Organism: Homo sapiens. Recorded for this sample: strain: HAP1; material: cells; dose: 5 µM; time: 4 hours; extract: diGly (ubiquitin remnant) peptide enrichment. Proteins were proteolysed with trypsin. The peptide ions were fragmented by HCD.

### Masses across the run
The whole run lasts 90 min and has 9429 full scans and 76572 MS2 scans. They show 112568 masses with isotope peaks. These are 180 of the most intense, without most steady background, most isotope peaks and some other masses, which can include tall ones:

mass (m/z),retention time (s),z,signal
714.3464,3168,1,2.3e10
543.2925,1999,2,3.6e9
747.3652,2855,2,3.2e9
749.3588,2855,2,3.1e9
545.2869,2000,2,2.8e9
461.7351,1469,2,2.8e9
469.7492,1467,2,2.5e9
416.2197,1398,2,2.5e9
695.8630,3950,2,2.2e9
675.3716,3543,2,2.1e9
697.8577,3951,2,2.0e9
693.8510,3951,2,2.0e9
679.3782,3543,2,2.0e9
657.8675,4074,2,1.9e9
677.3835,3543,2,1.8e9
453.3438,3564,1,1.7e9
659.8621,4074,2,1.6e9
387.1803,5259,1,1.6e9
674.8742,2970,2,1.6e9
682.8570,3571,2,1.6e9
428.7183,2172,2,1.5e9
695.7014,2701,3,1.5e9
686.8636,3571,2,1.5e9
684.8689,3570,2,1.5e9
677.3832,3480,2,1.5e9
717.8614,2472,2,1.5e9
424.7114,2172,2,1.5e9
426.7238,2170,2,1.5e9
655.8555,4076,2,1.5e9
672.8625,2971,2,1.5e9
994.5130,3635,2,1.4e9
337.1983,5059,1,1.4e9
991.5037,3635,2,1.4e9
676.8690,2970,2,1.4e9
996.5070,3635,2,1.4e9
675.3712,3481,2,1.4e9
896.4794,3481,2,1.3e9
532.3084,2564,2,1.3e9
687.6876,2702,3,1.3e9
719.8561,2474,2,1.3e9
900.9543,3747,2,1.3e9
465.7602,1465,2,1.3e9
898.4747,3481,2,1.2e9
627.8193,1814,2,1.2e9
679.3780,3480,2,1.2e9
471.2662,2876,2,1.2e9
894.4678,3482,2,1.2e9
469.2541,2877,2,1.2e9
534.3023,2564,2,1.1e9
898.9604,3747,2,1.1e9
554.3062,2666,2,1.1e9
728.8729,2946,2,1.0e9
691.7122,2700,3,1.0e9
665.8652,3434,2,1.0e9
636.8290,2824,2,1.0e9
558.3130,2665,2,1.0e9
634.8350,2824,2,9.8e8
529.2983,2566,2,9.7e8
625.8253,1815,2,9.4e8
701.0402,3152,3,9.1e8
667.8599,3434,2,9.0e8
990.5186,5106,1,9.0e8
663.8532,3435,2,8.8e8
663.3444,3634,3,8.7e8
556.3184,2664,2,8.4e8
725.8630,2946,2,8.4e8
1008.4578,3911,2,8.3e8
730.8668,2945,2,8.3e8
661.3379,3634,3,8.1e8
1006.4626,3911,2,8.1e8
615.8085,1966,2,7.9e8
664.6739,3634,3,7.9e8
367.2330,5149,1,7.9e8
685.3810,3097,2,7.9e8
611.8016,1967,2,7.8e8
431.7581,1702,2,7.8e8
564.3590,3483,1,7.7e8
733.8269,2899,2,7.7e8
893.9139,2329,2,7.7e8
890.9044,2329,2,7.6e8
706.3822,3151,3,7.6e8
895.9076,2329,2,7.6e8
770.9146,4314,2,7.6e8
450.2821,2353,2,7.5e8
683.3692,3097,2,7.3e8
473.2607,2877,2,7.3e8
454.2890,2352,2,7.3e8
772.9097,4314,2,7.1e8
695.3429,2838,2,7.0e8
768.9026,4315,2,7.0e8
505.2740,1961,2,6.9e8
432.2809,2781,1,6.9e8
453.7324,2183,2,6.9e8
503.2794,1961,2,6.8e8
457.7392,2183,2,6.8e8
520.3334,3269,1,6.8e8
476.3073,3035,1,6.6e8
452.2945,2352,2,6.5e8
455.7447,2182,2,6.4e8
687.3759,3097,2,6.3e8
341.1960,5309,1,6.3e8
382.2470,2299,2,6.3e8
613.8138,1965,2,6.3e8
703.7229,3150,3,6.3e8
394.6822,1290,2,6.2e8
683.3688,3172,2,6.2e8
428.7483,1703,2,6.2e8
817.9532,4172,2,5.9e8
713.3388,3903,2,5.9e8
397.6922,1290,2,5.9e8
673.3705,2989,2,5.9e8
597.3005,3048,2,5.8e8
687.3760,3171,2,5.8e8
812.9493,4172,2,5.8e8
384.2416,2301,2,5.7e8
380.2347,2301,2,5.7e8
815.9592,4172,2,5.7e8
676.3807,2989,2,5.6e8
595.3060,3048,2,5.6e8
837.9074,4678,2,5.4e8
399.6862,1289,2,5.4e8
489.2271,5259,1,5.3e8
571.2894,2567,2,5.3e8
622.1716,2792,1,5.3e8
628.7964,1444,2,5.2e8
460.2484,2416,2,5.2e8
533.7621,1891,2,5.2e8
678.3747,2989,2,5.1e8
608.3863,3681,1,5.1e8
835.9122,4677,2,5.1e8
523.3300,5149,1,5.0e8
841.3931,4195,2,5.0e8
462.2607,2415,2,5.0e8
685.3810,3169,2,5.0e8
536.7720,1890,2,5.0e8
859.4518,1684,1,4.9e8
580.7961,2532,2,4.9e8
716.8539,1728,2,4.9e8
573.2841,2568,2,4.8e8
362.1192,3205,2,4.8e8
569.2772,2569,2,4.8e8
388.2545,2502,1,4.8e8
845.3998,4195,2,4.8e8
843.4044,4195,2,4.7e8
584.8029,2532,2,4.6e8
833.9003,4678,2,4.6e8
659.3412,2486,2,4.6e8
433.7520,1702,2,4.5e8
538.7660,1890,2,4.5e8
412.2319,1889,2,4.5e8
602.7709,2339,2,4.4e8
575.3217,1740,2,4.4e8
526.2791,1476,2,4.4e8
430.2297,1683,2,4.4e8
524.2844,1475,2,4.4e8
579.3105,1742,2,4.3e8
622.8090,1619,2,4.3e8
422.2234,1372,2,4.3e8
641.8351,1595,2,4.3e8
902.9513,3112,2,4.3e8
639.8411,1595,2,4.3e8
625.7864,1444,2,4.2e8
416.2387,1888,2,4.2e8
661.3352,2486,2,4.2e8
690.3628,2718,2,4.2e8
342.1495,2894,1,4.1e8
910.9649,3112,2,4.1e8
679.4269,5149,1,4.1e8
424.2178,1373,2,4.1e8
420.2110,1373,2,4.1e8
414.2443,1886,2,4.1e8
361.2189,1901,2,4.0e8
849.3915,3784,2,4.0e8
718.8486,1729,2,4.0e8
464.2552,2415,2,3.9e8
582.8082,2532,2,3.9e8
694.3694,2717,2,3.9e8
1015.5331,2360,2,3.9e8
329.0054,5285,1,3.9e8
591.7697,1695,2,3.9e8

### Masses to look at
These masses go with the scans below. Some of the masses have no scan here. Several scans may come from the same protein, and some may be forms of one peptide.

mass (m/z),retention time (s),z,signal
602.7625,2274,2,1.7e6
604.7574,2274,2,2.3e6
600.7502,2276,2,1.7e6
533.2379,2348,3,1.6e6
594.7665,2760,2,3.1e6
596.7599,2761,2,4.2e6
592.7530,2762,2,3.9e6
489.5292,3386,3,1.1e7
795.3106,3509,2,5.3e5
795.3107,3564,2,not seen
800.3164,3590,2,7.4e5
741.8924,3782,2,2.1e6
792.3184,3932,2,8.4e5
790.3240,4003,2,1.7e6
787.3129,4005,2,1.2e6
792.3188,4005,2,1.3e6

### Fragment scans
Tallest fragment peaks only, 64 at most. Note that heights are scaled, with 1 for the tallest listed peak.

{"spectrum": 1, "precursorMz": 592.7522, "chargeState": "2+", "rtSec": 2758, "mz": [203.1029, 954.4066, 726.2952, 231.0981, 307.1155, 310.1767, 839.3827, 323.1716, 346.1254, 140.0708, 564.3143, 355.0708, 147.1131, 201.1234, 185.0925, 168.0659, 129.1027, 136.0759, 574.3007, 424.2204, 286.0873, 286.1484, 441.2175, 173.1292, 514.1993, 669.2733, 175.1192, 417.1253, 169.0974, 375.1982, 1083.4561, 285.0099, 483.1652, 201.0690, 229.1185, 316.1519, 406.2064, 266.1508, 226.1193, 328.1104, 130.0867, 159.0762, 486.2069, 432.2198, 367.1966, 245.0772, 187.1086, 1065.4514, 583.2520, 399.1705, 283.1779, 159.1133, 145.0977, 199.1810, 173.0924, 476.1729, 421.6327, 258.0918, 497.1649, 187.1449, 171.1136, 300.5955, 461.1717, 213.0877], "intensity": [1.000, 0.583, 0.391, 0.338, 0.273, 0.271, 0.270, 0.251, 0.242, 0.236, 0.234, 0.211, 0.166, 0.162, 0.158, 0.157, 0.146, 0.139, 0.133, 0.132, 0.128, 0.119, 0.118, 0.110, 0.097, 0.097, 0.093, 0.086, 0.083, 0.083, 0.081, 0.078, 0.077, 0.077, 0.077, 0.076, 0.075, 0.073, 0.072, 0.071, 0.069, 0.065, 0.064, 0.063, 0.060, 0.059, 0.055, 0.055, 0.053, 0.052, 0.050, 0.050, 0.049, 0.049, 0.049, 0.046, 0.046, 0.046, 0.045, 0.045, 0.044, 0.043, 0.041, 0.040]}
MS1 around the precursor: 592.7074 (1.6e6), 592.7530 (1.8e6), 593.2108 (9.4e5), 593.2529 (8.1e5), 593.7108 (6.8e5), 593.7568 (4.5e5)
Possible identities: {"TEDLGC[+125.0477]MYK": "90%"}
Protein: Cullin-3 (CUL3, Q13618)
Fragment ions: y1-H2O 129.1027, y1-NH3 130.0867, imm. Y 136.0759, y1 147.1131, int(LG) 171.1136, int(DL-CO) 201.1234, a2 203.1029, b2-H2O 213.0877, int(DL) 229.1185, b2 231.0981, int(ED) 245.0772, int(GC[+125.0477]-CO) 258.0918, int(GC[+125.0477]) 286.0873, y2 310.1767, b3 346.1254, int(LGC[+125.0477]) 399.1705, int(GC[+125.0477]M) 417.1253, y3 441.2175, int(DLGC[+125.0477]) 514.1993, y4 669.2733, y5 726.2952, y6 839.3827, y7 954.4066, y8 1083.4561

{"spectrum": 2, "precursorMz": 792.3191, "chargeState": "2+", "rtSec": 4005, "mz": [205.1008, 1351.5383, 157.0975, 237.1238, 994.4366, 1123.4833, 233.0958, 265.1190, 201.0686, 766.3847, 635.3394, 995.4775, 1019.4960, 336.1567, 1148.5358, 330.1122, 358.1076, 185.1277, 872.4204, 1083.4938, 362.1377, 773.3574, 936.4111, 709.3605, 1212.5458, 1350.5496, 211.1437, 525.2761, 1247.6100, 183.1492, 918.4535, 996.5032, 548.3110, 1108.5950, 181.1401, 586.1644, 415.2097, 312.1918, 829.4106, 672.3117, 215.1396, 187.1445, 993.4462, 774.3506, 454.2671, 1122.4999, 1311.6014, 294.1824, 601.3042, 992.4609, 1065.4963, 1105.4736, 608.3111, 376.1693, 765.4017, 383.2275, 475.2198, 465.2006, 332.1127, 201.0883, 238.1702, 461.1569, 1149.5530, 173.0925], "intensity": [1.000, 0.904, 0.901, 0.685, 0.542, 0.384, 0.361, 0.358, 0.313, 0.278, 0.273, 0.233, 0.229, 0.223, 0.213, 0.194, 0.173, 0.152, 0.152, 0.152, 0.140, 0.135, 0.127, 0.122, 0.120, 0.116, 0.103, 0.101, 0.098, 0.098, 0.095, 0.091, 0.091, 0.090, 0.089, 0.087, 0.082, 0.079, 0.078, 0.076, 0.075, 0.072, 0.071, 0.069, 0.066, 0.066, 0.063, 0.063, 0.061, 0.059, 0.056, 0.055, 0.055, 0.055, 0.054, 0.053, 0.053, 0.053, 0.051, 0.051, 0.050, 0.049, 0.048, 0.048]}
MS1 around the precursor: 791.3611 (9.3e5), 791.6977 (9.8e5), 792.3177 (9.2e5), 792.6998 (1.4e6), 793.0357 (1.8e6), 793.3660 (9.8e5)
Possible identities: {"TMC[+125.0477]EC[+125.0477]MSSYLR[+10.0083]": "90%"}
Protein: Cullin-3 (CUL3, Q13618)
Fragment ions: y1 185.1277, a2 205.1008, b2 233.0958, b3 461.1569, y4 548.3110, int(C[+125.0477]EC[+125.0477]) 586.1644, y5 635.3394, y6 766.3847, y7 994.4366, y8-H2O 1105.4736, y8 1123.4833, y9 1351.5383

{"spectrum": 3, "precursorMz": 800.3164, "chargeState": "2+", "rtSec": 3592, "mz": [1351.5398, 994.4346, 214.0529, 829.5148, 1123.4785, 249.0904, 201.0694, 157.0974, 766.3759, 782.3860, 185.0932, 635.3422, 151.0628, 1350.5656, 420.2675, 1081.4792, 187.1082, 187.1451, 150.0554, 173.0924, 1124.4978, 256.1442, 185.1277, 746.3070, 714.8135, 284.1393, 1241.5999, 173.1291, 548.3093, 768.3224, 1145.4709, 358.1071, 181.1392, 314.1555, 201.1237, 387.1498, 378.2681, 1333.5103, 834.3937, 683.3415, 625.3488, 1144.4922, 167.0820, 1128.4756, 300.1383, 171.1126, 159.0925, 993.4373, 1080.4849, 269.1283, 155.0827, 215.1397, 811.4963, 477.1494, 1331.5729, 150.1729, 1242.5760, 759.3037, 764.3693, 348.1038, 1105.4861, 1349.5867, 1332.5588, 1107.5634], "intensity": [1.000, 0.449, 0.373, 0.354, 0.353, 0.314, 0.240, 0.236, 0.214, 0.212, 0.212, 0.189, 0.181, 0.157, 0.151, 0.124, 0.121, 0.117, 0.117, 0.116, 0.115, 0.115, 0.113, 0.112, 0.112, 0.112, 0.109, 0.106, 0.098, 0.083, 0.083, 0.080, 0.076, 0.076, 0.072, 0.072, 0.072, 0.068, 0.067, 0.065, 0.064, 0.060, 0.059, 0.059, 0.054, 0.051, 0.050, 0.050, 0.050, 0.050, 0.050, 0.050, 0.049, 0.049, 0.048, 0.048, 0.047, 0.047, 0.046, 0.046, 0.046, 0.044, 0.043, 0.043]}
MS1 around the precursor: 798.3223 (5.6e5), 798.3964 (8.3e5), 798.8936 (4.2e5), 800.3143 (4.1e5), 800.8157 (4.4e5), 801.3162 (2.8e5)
Compared with scan 2, this peptide measures about 15.99 Da heavier. The peaks in common include that scan's y1, y4, y5, y6, y7, y8 and y9. Moved by the same mass: that scan's b2 to 249.0904, b3 to 477.1494.
Possible identities: {"TM[+15.9949]C[+125.0477]EC[+125.0477]MSSYLR[+10.0083]": "90%"}
Protein: Cullin-3 (CUL3, Q13618)
Fragment ions: b2-CH4SO 185.0932, y1 185.1277, b2 249.0904, b3 477.1494, y4 548.3093, y5 635.3422, y6 766.3759, y7 994.4346, y8-H2O 1105.4861, y8 1123.4785, y9-H2O 1333.5103, y9 1351.5398

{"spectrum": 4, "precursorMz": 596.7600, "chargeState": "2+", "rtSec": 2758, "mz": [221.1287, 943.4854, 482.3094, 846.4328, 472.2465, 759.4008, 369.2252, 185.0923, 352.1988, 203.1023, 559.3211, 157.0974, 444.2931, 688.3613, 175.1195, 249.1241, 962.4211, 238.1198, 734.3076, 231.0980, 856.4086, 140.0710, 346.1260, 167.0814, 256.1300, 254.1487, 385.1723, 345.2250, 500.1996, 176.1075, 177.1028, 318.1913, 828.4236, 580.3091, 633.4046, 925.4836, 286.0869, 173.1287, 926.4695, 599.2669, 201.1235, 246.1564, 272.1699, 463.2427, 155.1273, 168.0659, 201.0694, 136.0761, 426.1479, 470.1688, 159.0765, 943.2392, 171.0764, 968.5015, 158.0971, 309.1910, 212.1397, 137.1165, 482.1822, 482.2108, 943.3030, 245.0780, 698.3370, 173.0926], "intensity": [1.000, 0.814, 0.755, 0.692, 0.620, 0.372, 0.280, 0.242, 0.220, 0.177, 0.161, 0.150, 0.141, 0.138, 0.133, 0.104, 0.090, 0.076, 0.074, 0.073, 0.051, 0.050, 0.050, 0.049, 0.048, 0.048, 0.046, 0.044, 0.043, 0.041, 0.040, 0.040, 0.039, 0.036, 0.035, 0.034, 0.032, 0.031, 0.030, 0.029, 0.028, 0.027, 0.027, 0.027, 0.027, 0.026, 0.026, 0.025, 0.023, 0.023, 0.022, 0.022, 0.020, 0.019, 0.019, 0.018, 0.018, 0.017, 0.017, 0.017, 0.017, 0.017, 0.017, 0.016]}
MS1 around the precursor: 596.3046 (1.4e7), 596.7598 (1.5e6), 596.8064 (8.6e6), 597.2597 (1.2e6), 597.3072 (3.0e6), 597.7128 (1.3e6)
Against scan 1, this peptide measures about 8.02 Da heavier. Recurring here: scan 1's b2 and b3. Shifted by that mass: that scan's y1 to 155.1273, y2 to 318.1913, y5 to 734.3076, y7 to 962.4211.
Possible identities: {"TEDLGC[+125.0477]MYK[+8.0142]": "50%"}
Protein: Cullin-3 (CUL3, Q13618), if the peptide is right
Fragment ions: imm. Y 136.0761, y1-H2O 137.1165, y1 155.1273, a2 203.1023, b2 231.0980, y2 318.1913, b3 346.1260, y5 734.3076, y7 962.4211

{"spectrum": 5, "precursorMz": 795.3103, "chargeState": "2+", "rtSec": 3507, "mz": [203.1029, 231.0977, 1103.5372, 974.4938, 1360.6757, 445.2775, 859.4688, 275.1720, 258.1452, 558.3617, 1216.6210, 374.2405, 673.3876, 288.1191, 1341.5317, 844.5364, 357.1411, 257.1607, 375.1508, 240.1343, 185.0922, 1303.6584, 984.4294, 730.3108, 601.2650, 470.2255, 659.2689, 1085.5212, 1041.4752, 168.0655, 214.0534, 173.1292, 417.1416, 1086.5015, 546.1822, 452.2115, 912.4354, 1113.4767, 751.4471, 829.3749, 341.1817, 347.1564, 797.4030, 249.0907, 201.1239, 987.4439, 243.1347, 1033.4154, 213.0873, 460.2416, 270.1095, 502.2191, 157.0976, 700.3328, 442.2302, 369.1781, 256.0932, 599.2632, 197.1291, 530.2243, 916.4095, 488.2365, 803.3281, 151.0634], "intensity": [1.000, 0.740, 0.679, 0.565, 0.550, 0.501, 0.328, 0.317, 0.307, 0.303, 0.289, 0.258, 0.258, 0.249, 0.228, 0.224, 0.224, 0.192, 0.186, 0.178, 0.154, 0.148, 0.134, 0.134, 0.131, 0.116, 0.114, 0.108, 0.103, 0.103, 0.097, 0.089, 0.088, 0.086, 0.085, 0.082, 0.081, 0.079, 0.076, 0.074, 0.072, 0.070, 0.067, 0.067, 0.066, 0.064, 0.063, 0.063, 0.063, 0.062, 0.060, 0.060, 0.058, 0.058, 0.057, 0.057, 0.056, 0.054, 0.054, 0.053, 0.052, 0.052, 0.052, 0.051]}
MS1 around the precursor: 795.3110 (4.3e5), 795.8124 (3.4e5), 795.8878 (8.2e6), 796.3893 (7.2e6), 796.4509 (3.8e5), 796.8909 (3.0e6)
Compared with scan 3, the neutral mass is about 10.01 Da lighter. The peaks in common include scan 3's b2. Shifted by that mass: that scan's y7 to 984.4294, y8 to 1113.4767, y9 to 1341.5317.
Possible identities: {"TM[+15.9949]C[+125.0477]EC[+125.0477]MSSYLR": "90%"}
Protein: Cullin-3 (CUL3, Q13618)
Fragment ions: b2-CH4SO 185.0922, b2 249.0907, y7 984.4294, y8 1113.4767, y9 1341.5317
Another precursor seems to contribute: TEGSLEDWDIAVQK, 2+, precursor 795.89. Ions: b2 231.0977, y2 275.1720, b3 288.1191, y3 374.2405, b4 375.1508, y4 445.2775, b5 488.2365, y5 558.3617, y6 673.3876, y7 859.4688, y8 974.4938, b9 1033.4154, y9 1103.5372, y10 1216.6210, y11 1303.6584, y12 1360.6757

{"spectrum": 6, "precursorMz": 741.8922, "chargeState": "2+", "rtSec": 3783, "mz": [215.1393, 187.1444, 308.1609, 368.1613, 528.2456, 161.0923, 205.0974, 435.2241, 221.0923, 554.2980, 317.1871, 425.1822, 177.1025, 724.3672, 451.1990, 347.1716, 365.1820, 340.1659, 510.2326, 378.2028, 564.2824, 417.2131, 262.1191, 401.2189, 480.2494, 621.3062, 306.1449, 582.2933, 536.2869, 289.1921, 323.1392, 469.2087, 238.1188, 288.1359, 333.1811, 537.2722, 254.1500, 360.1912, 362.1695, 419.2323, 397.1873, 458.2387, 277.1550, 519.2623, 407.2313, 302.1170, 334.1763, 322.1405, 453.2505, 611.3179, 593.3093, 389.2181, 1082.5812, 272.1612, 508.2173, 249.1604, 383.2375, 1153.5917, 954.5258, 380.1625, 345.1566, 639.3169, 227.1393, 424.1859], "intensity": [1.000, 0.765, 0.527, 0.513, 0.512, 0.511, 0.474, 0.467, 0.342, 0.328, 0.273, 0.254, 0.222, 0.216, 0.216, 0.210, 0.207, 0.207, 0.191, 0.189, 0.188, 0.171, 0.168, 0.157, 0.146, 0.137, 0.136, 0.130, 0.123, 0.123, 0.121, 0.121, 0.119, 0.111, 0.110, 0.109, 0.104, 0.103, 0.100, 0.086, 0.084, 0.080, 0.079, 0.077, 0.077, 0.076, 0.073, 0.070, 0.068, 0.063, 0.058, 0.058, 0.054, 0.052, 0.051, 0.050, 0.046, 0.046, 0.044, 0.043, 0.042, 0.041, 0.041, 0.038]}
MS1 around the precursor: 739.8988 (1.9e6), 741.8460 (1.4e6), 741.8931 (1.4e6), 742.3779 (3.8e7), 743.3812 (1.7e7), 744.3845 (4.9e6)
Possible identities: {"GLTEQEVETILDK(+8.01)": "40%"}
Protein: Cullin-3 (CUL3, Q13618), if the peptide is right
Fragment ions: b3-H2O 254.1500, b3 272.1612, y3 383.2375, y8 954.5258, y9 1082.5812

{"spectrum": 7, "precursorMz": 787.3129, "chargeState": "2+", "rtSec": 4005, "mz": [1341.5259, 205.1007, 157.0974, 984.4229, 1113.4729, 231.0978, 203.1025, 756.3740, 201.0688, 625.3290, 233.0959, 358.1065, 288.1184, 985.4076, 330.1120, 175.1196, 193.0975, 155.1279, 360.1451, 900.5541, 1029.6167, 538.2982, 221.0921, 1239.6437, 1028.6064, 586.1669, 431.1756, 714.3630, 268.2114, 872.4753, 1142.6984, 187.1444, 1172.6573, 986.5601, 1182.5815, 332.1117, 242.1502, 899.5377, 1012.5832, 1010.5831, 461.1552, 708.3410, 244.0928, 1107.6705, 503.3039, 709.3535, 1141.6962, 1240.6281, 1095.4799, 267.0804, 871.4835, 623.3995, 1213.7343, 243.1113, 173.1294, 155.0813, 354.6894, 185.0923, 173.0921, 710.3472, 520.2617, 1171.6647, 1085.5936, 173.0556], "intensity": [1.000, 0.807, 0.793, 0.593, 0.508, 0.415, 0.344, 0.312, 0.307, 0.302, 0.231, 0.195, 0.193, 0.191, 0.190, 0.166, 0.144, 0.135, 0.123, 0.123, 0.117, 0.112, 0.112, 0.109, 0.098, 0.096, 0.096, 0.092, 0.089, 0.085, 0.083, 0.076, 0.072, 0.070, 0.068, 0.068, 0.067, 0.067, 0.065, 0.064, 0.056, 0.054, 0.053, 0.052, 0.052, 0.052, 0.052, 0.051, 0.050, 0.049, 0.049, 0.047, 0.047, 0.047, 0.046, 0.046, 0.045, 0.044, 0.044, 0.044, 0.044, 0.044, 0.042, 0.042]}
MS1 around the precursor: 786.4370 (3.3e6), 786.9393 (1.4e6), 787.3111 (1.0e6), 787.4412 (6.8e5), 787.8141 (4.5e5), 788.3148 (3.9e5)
Relative to scan 2, the neutral mass is about 10.01 Da lighter. Recurring here: that scan's b2 and b3. Shifted by that mass: scan 2's y1 to 175.1196, y4 to 538.2982, y5 to 625.3290, y6 to 756.3740, y7 to 984.4229.
Possible identities: {"TMC[+125.0477]EC[+125.0477]MSSYLR": "90%"}
Protein: Cullin-3 (CUL3, Q13618)
Fragment ions: y1 175.1196, a2 205.1007, b2 233.0959, int(C[+125.0477]E-CO) 330.1120, int(C[+125.0477]E) 358.1065, b3 461.1552, y4 538.2982, int(C[+125.0477]EC[+125.0477]) 586.1669, y5 625.3290, y6 756.3740, y7 984.4229, y8 1113.4729, y9 1341.5259

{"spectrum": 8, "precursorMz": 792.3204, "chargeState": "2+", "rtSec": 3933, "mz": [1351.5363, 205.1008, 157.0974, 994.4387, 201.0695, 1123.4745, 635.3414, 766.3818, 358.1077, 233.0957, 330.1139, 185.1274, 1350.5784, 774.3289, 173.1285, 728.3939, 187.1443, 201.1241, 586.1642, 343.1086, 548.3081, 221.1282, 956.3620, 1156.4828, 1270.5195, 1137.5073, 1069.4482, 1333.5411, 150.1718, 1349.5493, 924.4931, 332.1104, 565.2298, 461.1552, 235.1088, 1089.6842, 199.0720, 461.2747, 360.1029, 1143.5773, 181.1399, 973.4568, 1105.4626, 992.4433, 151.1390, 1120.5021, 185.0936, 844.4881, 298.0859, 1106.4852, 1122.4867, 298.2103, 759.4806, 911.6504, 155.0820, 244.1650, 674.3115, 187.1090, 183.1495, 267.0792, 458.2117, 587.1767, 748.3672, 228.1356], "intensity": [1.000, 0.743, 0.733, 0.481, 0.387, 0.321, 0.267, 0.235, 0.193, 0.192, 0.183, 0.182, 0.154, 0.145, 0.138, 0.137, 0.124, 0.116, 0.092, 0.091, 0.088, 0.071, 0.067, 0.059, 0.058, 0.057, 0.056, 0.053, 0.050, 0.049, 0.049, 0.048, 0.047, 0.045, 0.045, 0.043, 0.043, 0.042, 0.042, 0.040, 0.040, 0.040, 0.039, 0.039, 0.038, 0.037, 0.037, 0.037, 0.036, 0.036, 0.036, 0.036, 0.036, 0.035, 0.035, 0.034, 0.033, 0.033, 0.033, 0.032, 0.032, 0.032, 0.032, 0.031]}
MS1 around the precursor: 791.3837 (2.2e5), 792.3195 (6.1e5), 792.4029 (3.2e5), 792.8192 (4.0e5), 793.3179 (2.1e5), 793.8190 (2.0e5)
Same precursor as scan 2. Recurring here: scan 2's b3, y1, y4, y5, y6, y7, y8 and y9.
Possible identities: {"TMC[+125.0477]EC[+125.0477]MSSYLR[+10.0083]": "90%"}
Protein: Cullin-3 (CUL3, Q13618)
Fragment ions: y1 185.1274, a2 205.1008, b2 233.0957, y2 298.2103, int(C[+125.0477]E-CO) 330.1139, int(MC[+125.0477]-CO) 332.1104, int(C[+125.0477]E) 358.1077, int(MC[+125.0477]) 360.1029, b3 461.1552, y3 461.2747, y4 548.3081, int(C[+125.0477]EC[+125.0477]) 586.1642, y5 635.3414, y6-H2O 748.3672, y6 766.3818, y7 994.4387, y8-H2O 1105.4626, y8 1123.4745, y9 1351.5363

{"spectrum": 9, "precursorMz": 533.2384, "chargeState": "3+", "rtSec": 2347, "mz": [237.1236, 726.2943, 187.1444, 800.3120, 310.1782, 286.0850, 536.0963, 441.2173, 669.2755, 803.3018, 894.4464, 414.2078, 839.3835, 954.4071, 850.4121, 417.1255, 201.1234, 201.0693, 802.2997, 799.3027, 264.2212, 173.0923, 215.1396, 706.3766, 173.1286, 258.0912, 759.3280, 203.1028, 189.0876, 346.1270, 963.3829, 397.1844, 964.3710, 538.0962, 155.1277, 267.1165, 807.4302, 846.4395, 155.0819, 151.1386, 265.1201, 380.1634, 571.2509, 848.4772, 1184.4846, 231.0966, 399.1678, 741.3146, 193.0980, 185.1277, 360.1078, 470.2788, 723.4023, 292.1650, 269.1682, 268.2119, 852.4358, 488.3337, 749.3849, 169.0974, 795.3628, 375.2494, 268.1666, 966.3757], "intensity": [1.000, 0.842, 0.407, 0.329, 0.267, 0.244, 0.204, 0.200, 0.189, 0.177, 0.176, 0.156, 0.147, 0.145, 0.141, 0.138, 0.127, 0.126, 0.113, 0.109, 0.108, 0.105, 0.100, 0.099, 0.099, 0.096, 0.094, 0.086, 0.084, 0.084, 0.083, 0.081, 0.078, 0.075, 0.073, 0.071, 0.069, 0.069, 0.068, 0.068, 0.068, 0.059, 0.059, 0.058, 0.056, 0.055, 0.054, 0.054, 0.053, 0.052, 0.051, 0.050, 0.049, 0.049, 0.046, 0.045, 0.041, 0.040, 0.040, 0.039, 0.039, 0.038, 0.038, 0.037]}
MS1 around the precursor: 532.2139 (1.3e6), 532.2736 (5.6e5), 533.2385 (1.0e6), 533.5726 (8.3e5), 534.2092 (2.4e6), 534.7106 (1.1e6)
Compared with scan 1, this peptide measures about 413.20 Da heavier. The peaks in common include scan 1's y2, y3, y4, y5, y6 and y7. Shifted by that mass: that scan's b3 to 759.3280 (b6 here).
Possible identities: {"NGK[+114.0429]TEDLGC[+125.0477]MYK": "90%"}
Protein: Cullin-3 (CUL3, Q13618)
Fragment ions: y2-H2O 292.1650, y2 310.1782, int(TED) 346.1270, b6++ 380.1634, b3-NH3 397.1844, int(LGC[+125.0477]) 399.1678, b3 414.2078, int(GC[+125.0477]M) 417.1255, y3 441.2173, y4 669.2755, y5 726.2943, b6-H2O 741.3146, b6 759.3280, y6 839.3835, y7 954.4071, y9 1184.4846

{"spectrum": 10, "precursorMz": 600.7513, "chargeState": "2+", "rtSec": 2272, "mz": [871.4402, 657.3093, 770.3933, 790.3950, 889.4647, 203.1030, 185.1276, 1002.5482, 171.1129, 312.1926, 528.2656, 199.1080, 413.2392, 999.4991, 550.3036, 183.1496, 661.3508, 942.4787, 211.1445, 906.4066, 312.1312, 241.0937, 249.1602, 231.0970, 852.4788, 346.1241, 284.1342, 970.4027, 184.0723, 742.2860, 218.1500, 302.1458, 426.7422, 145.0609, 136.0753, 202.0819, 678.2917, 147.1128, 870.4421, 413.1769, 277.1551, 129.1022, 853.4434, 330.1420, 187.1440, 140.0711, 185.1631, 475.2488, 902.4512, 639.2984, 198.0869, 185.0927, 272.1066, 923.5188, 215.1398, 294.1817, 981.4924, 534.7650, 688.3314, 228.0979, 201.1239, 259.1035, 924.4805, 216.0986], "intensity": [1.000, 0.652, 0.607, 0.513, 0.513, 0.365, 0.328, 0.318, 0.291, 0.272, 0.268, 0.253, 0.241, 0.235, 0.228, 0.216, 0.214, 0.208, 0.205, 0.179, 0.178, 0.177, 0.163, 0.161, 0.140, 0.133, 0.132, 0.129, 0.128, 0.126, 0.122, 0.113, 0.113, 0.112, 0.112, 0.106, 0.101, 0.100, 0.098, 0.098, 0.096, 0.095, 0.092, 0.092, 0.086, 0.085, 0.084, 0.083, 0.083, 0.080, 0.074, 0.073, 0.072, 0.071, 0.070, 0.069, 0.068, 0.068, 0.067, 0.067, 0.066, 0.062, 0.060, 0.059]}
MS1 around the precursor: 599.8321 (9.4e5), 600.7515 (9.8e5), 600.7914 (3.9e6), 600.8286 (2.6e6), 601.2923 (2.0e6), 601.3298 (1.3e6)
Against scan 1, this peptide measures about 16.00 Da heavier. Recurring here: scan 1's b2, b3 and y1. Moved by the same mass: scan 1's y5 to 742.2860, y7 to 970.4027.
Possible identities: {"TEDLGC[+125.0477]M[+15.9949]YK": "90%"}
Protein: Cullin-3 (CUL3, Q13618)
Fragment ions: y1-H2O 129.1022, imm. Y 136.0753, y1 147.1128, a2 203.1030, b2 231.0970, b3 346.1241, y5-CH4SO 678.2917, y5 742.2860, y7-CH4SO 906.4066, y7 970.4027
Another precursor seems to contribute: TPLVESVQEAK, 2+, precursor 600.83. Ions: b2 199.1080, y2 218.1500, b3 312.1926, y4 475.2488, y6 661.3508, y7 790.3950, y8 889.4647, y9 1002.5482

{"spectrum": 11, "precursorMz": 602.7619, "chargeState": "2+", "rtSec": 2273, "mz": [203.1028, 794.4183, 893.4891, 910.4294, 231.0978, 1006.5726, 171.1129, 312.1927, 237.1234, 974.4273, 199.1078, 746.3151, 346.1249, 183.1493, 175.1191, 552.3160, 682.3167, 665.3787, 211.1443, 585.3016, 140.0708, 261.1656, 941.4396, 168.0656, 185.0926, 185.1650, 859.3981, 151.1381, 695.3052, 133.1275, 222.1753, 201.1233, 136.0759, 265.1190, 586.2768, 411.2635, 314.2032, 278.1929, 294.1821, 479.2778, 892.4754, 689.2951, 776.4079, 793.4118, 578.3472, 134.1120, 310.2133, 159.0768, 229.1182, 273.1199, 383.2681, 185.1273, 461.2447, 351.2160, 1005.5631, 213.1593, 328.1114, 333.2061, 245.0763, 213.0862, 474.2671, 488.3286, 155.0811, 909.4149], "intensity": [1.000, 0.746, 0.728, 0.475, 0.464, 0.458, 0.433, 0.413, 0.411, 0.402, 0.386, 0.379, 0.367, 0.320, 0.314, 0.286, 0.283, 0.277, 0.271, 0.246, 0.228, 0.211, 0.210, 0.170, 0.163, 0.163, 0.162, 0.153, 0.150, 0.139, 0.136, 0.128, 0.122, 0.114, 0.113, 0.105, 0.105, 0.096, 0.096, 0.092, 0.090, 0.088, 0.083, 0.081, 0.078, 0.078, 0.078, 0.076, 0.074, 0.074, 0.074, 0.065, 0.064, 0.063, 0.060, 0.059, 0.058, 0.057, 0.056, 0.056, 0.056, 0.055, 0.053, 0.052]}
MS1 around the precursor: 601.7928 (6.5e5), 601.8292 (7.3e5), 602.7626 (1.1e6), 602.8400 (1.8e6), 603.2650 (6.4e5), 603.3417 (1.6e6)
Compared with scan 10, this peptide measures about 4.02 Da heavier. The peaks in common include scan 10's b2 and b3. Moved by the same mass: scan 10's y1 to 151.1381, y5 to 746.3151, y7 to 974.4273.
Possible identities: {"TEDLGC[+125.0477]M[+15.9949]YK[+4.0251]": "90%"}
Protein: Cullin-3 (CUL3, Q13618)
Fragment ions: y1-H2O 133.1275, y1-NH3 134.1120, imm. Y 136.0759, y1 151.1381, a2 203.1028, b2-H2O 213.0862, b2 231.0978, y2 314.2032, b3-H2O 328.1114, b3 346.1249, y5-CH4SO 682.3167, y4 689.2951, y5 746.3151, y6 859.3981, y7-CH4SO 910.4294, y7 974.4273

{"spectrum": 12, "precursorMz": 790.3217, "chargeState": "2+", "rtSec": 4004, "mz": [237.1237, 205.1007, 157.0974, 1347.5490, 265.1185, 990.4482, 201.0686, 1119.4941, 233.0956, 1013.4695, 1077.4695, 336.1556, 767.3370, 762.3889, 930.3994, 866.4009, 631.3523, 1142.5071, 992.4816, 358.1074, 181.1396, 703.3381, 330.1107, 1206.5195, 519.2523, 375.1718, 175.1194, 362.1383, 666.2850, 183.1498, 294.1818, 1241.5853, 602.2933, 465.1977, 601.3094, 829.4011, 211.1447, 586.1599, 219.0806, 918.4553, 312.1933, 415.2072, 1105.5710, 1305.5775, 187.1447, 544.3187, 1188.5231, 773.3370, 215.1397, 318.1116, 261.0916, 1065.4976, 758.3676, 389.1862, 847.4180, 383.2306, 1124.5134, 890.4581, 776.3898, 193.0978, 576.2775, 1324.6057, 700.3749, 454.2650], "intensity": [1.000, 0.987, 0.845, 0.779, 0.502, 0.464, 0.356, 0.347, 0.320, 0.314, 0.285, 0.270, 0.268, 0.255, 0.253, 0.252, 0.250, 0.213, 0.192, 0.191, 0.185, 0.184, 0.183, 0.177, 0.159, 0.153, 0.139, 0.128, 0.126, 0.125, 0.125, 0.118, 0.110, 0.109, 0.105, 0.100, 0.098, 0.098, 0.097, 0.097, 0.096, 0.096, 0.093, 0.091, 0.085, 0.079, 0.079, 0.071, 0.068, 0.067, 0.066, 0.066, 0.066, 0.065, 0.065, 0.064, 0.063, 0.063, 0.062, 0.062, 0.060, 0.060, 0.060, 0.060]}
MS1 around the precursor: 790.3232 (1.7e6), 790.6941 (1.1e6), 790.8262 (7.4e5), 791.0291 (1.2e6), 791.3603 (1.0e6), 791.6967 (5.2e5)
Relative to scan 7, the neutral mass is about 6.02 Da heavier. Recurring here: that scan's b2. Shifted by that mass: that scan's y1 to 181.1396, y4 to 544.3187, y5 to 631.3523, y6 to 762.3889, y7 to 990.4482.
Possible identities: {"TMC[+125.0477]EC[+125.0477]MSSYLR[+6.0201]": "90%"}
Protein: Cullin-3 (CUL3, Q13618)
Fragment ions: y1 181.1396, a2 205.1007, b2 233.0956, y4 544.3187, int(C[+125.0477]EC[+125.0477]) 586.1599, y5 631.3523, y6 762.3889, y7 990.4482, y8 1119.4941, y9 1347.5490

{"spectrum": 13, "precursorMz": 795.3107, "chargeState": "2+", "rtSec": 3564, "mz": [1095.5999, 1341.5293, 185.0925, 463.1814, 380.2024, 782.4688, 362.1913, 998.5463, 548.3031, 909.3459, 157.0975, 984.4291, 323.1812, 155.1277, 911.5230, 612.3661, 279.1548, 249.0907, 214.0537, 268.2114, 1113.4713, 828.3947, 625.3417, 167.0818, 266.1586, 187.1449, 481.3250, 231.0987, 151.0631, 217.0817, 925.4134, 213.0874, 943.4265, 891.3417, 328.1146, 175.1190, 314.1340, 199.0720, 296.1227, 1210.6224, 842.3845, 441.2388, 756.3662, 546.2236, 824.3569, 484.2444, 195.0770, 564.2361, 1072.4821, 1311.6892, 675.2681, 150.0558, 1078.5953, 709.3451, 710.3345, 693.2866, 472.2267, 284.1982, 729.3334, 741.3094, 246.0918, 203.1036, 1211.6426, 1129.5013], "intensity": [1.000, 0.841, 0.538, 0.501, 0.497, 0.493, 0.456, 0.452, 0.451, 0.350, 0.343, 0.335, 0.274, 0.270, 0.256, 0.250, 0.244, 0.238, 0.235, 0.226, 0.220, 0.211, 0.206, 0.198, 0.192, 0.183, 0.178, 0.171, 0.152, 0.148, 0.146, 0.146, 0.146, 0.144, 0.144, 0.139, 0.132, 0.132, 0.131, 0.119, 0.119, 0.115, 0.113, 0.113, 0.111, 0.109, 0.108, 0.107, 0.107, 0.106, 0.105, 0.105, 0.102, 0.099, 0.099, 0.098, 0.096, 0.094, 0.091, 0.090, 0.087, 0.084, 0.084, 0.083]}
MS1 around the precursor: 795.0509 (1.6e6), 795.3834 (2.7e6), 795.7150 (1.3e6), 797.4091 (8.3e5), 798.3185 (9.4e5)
Same precursor as scan 5. Shared peaks include scan 5's b2, y7, y8 and y9.
Possible identities: {"TM[+15.9949]C[+125.0477]EC[+125.0477]MSSYLR": "90%"}
Protein: Cullin-3 (CUL3, Q13618)
Fragment ions: y1 175.1190, b2-CH4SO 185.0925, b2 249.0907, y6 756.3662, y7 984.4291, y8 1113.4713, y9 1341.5293

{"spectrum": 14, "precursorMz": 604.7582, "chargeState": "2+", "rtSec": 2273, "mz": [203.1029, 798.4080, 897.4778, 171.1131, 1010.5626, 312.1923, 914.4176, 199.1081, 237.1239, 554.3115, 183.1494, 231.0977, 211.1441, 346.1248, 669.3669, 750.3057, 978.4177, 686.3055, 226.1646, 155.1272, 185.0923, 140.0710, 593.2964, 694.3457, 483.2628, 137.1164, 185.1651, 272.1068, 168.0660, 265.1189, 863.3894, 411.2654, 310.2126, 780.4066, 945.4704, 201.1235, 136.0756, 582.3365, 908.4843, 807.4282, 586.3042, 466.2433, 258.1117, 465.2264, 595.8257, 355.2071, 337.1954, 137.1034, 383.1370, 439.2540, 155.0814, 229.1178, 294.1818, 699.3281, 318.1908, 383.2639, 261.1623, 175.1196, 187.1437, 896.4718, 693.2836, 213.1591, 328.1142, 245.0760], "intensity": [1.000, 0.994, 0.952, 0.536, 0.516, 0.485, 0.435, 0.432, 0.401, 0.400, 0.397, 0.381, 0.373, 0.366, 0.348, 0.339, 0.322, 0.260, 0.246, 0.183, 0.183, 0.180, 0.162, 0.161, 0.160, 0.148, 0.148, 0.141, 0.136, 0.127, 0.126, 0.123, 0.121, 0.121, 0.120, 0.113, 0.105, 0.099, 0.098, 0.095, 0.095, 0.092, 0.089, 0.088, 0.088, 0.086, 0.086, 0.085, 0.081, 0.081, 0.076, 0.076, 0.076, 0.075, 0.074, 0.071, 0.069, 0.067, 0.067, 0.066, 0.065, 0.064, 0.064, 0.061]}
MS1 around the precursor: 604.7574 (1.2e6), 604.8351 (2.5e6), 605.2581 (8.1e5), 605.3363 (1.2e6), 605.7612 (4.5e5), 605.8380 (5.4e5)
Compared with scan 10, the neutral mass is about 8.01 Da heavier. Recurring here: scan 10's b2 and b3. Shifted by that mass: scan 10's y1 to 155.1272, y5 to 750.3057, y7 to 978.4177.
Possible identities: {"TEDLGC[+125.0477]M[+15.9949]YK[+8.0142]": "90%"}
Protein: Cullin-3 (CUL3, Q13618)
Fragment ions: imm. Y 136.0756, y1-H2O 137.1164, y1 155.1272, a2 203.1029, b2 231.0977, y2 318.1908, b3-H2O 328.1142, b3 346.1248, y3 465.2264, y5-CH4SO 686.3055, y4 693.2836, y5 750.3057, y6 863.3894, y7-CH4SO 914.4176, y7 978.4177

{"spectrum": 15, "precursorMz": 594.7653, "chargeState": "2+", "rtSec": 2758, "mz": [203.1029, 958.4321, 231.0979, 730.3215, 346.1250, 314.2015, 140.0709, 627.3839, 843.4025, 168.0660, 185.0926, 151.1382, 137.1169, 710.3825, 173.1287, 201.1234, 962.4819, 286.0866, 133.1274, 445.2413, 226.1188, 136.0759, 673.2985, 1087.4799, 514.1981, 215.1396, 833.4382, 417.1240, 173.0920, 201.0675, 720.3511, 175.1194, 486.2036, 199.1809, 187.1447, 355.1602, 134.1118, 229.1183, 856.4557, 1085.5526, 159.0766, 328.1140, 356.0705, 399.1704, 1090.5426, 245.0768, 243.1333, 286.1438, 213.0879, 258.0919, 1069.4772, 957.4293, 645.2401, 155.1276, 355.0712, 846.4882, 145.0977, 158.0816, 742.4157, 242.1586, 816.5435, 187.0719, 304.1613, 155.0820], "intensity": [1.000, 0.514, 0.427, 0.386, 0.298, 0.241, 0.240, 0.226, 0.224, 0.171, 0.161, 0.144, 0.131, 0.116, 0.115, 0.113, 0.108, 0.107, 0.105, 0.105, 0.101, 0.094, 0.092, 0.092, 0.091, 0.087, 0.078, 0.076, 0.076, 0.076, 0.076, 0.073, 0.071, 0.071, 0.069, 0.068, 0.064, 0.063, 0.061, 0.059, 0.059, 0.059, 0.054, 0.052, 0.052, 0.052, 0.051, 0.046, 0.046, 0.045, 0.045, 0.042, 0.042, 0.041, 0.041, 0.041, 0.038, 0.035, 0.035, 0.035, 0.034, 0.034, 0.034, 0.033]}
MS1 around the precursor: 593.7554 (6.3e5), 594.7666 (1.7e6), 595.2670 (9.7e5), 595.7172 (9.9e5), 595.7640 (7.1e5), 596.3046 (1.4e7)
Relative to scan 1, the neutral mass is about 4.03 Da heavier. Shared peaks include that scan's b2 and b3. Moved by the same mass: that scan's y1 to 151.1382, y2 to 314.2015, y3 to 445.2413, y4 to 673.2985, y5 to 730.3215.
Possible identities: {"TEDLGC[+125.0477]MYK[+4.0251]": "90%"}
Protein: Cullin-3 (CUL3, Q13618)
Fragment ions: y1-H2O 133.1274, y1-NH3 134.1118, imm. Y 136.0759, y1 151.1382, int(DL-CO) 201.1234, a2 203.1029, b2-H2O 213.0879, int(DL) 229.1183, b2 231.0979, int(ED) 245.0768, int(GC[+125.0477]-CO) 258.0919, int(GC[+125.0477]) 286.0866, y2 314.2015, b3-H2O 328.1140, b3 346.1250, int(LGC[+125.0477]) 399.1704, int(GC[+125.0477]M) 417.1240, y3 445.2413, int(DLGC[+125.0477]) 514.1981, y4 673.2985, y5 730.3215, y6 843.4025, y7 958.4321, y8 1087.4799

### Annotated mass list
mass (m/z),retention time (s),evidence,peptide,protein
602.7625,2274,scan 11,TEDLGC[+125.0477]M[+15.9949]YK[+4.0251],CUL3
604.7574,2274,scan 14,TEDLGC[+125.0477]M[+15.9949]YK[+8.0142],CUL3
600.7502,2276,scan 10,TEDLGC[+125.0477]M[+15.9949]YK,CUL3
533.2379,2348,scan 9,NGK[+114.0429]TEDLGC[+125.0477]MYK,CUL3
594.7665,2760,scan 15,TEDLGC[+125.0477]MYK[+4.0251],CUL3
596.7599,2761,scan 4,TEDLGC[+125.0477]MYK[+8.0142] (uncertain),"CUL3, if the peptide is right"
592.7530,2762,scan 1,TEDLGC[+125.0477]MYK,CUL3
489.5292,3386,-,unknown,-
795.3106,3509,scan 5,TM[+15.9949]C[+125.0477]EC[+125.0477]MSSYLR,CUL3
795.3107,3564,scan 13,TM[+15.9949]C[+125.0477]EC[+125.0477]MSSYLR,CUL3
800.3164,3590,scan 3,TM[+15.9949]C[+125.0477]EC[+125.0477]MSSYLR[+10.0083],CUL3
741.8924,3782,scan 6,GLTEQEVETILDK(+8.01) (only a guess),"CUL3, if the peptide is right"
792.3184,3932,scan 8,TMC[+125.0477]EC[+125.0477]MSSYLR[+10.0083],CUL3
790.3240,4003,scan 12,TMC[+125.0477]EC[+125.0477]MSSYLR[+6.0201],CUL3
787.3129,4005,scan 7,TMC[+125.0477]EC[+125.0477]MSSYLR,CUL3
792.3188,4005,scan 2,TMC[+125.0477]EC[+125.0477]MSSYLR[+10.0083],CUL3

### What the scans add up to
- Scans 1, 2, 3, 5, 7, 8, 9, 10, 11, 12, 13, 14 and 15: 3 peptides of Cullin-3 (CUL3, Q13618). These scans cover residues 290-301 and 312-322 of its 768 residues. Scans 4 and 6 may belong here too.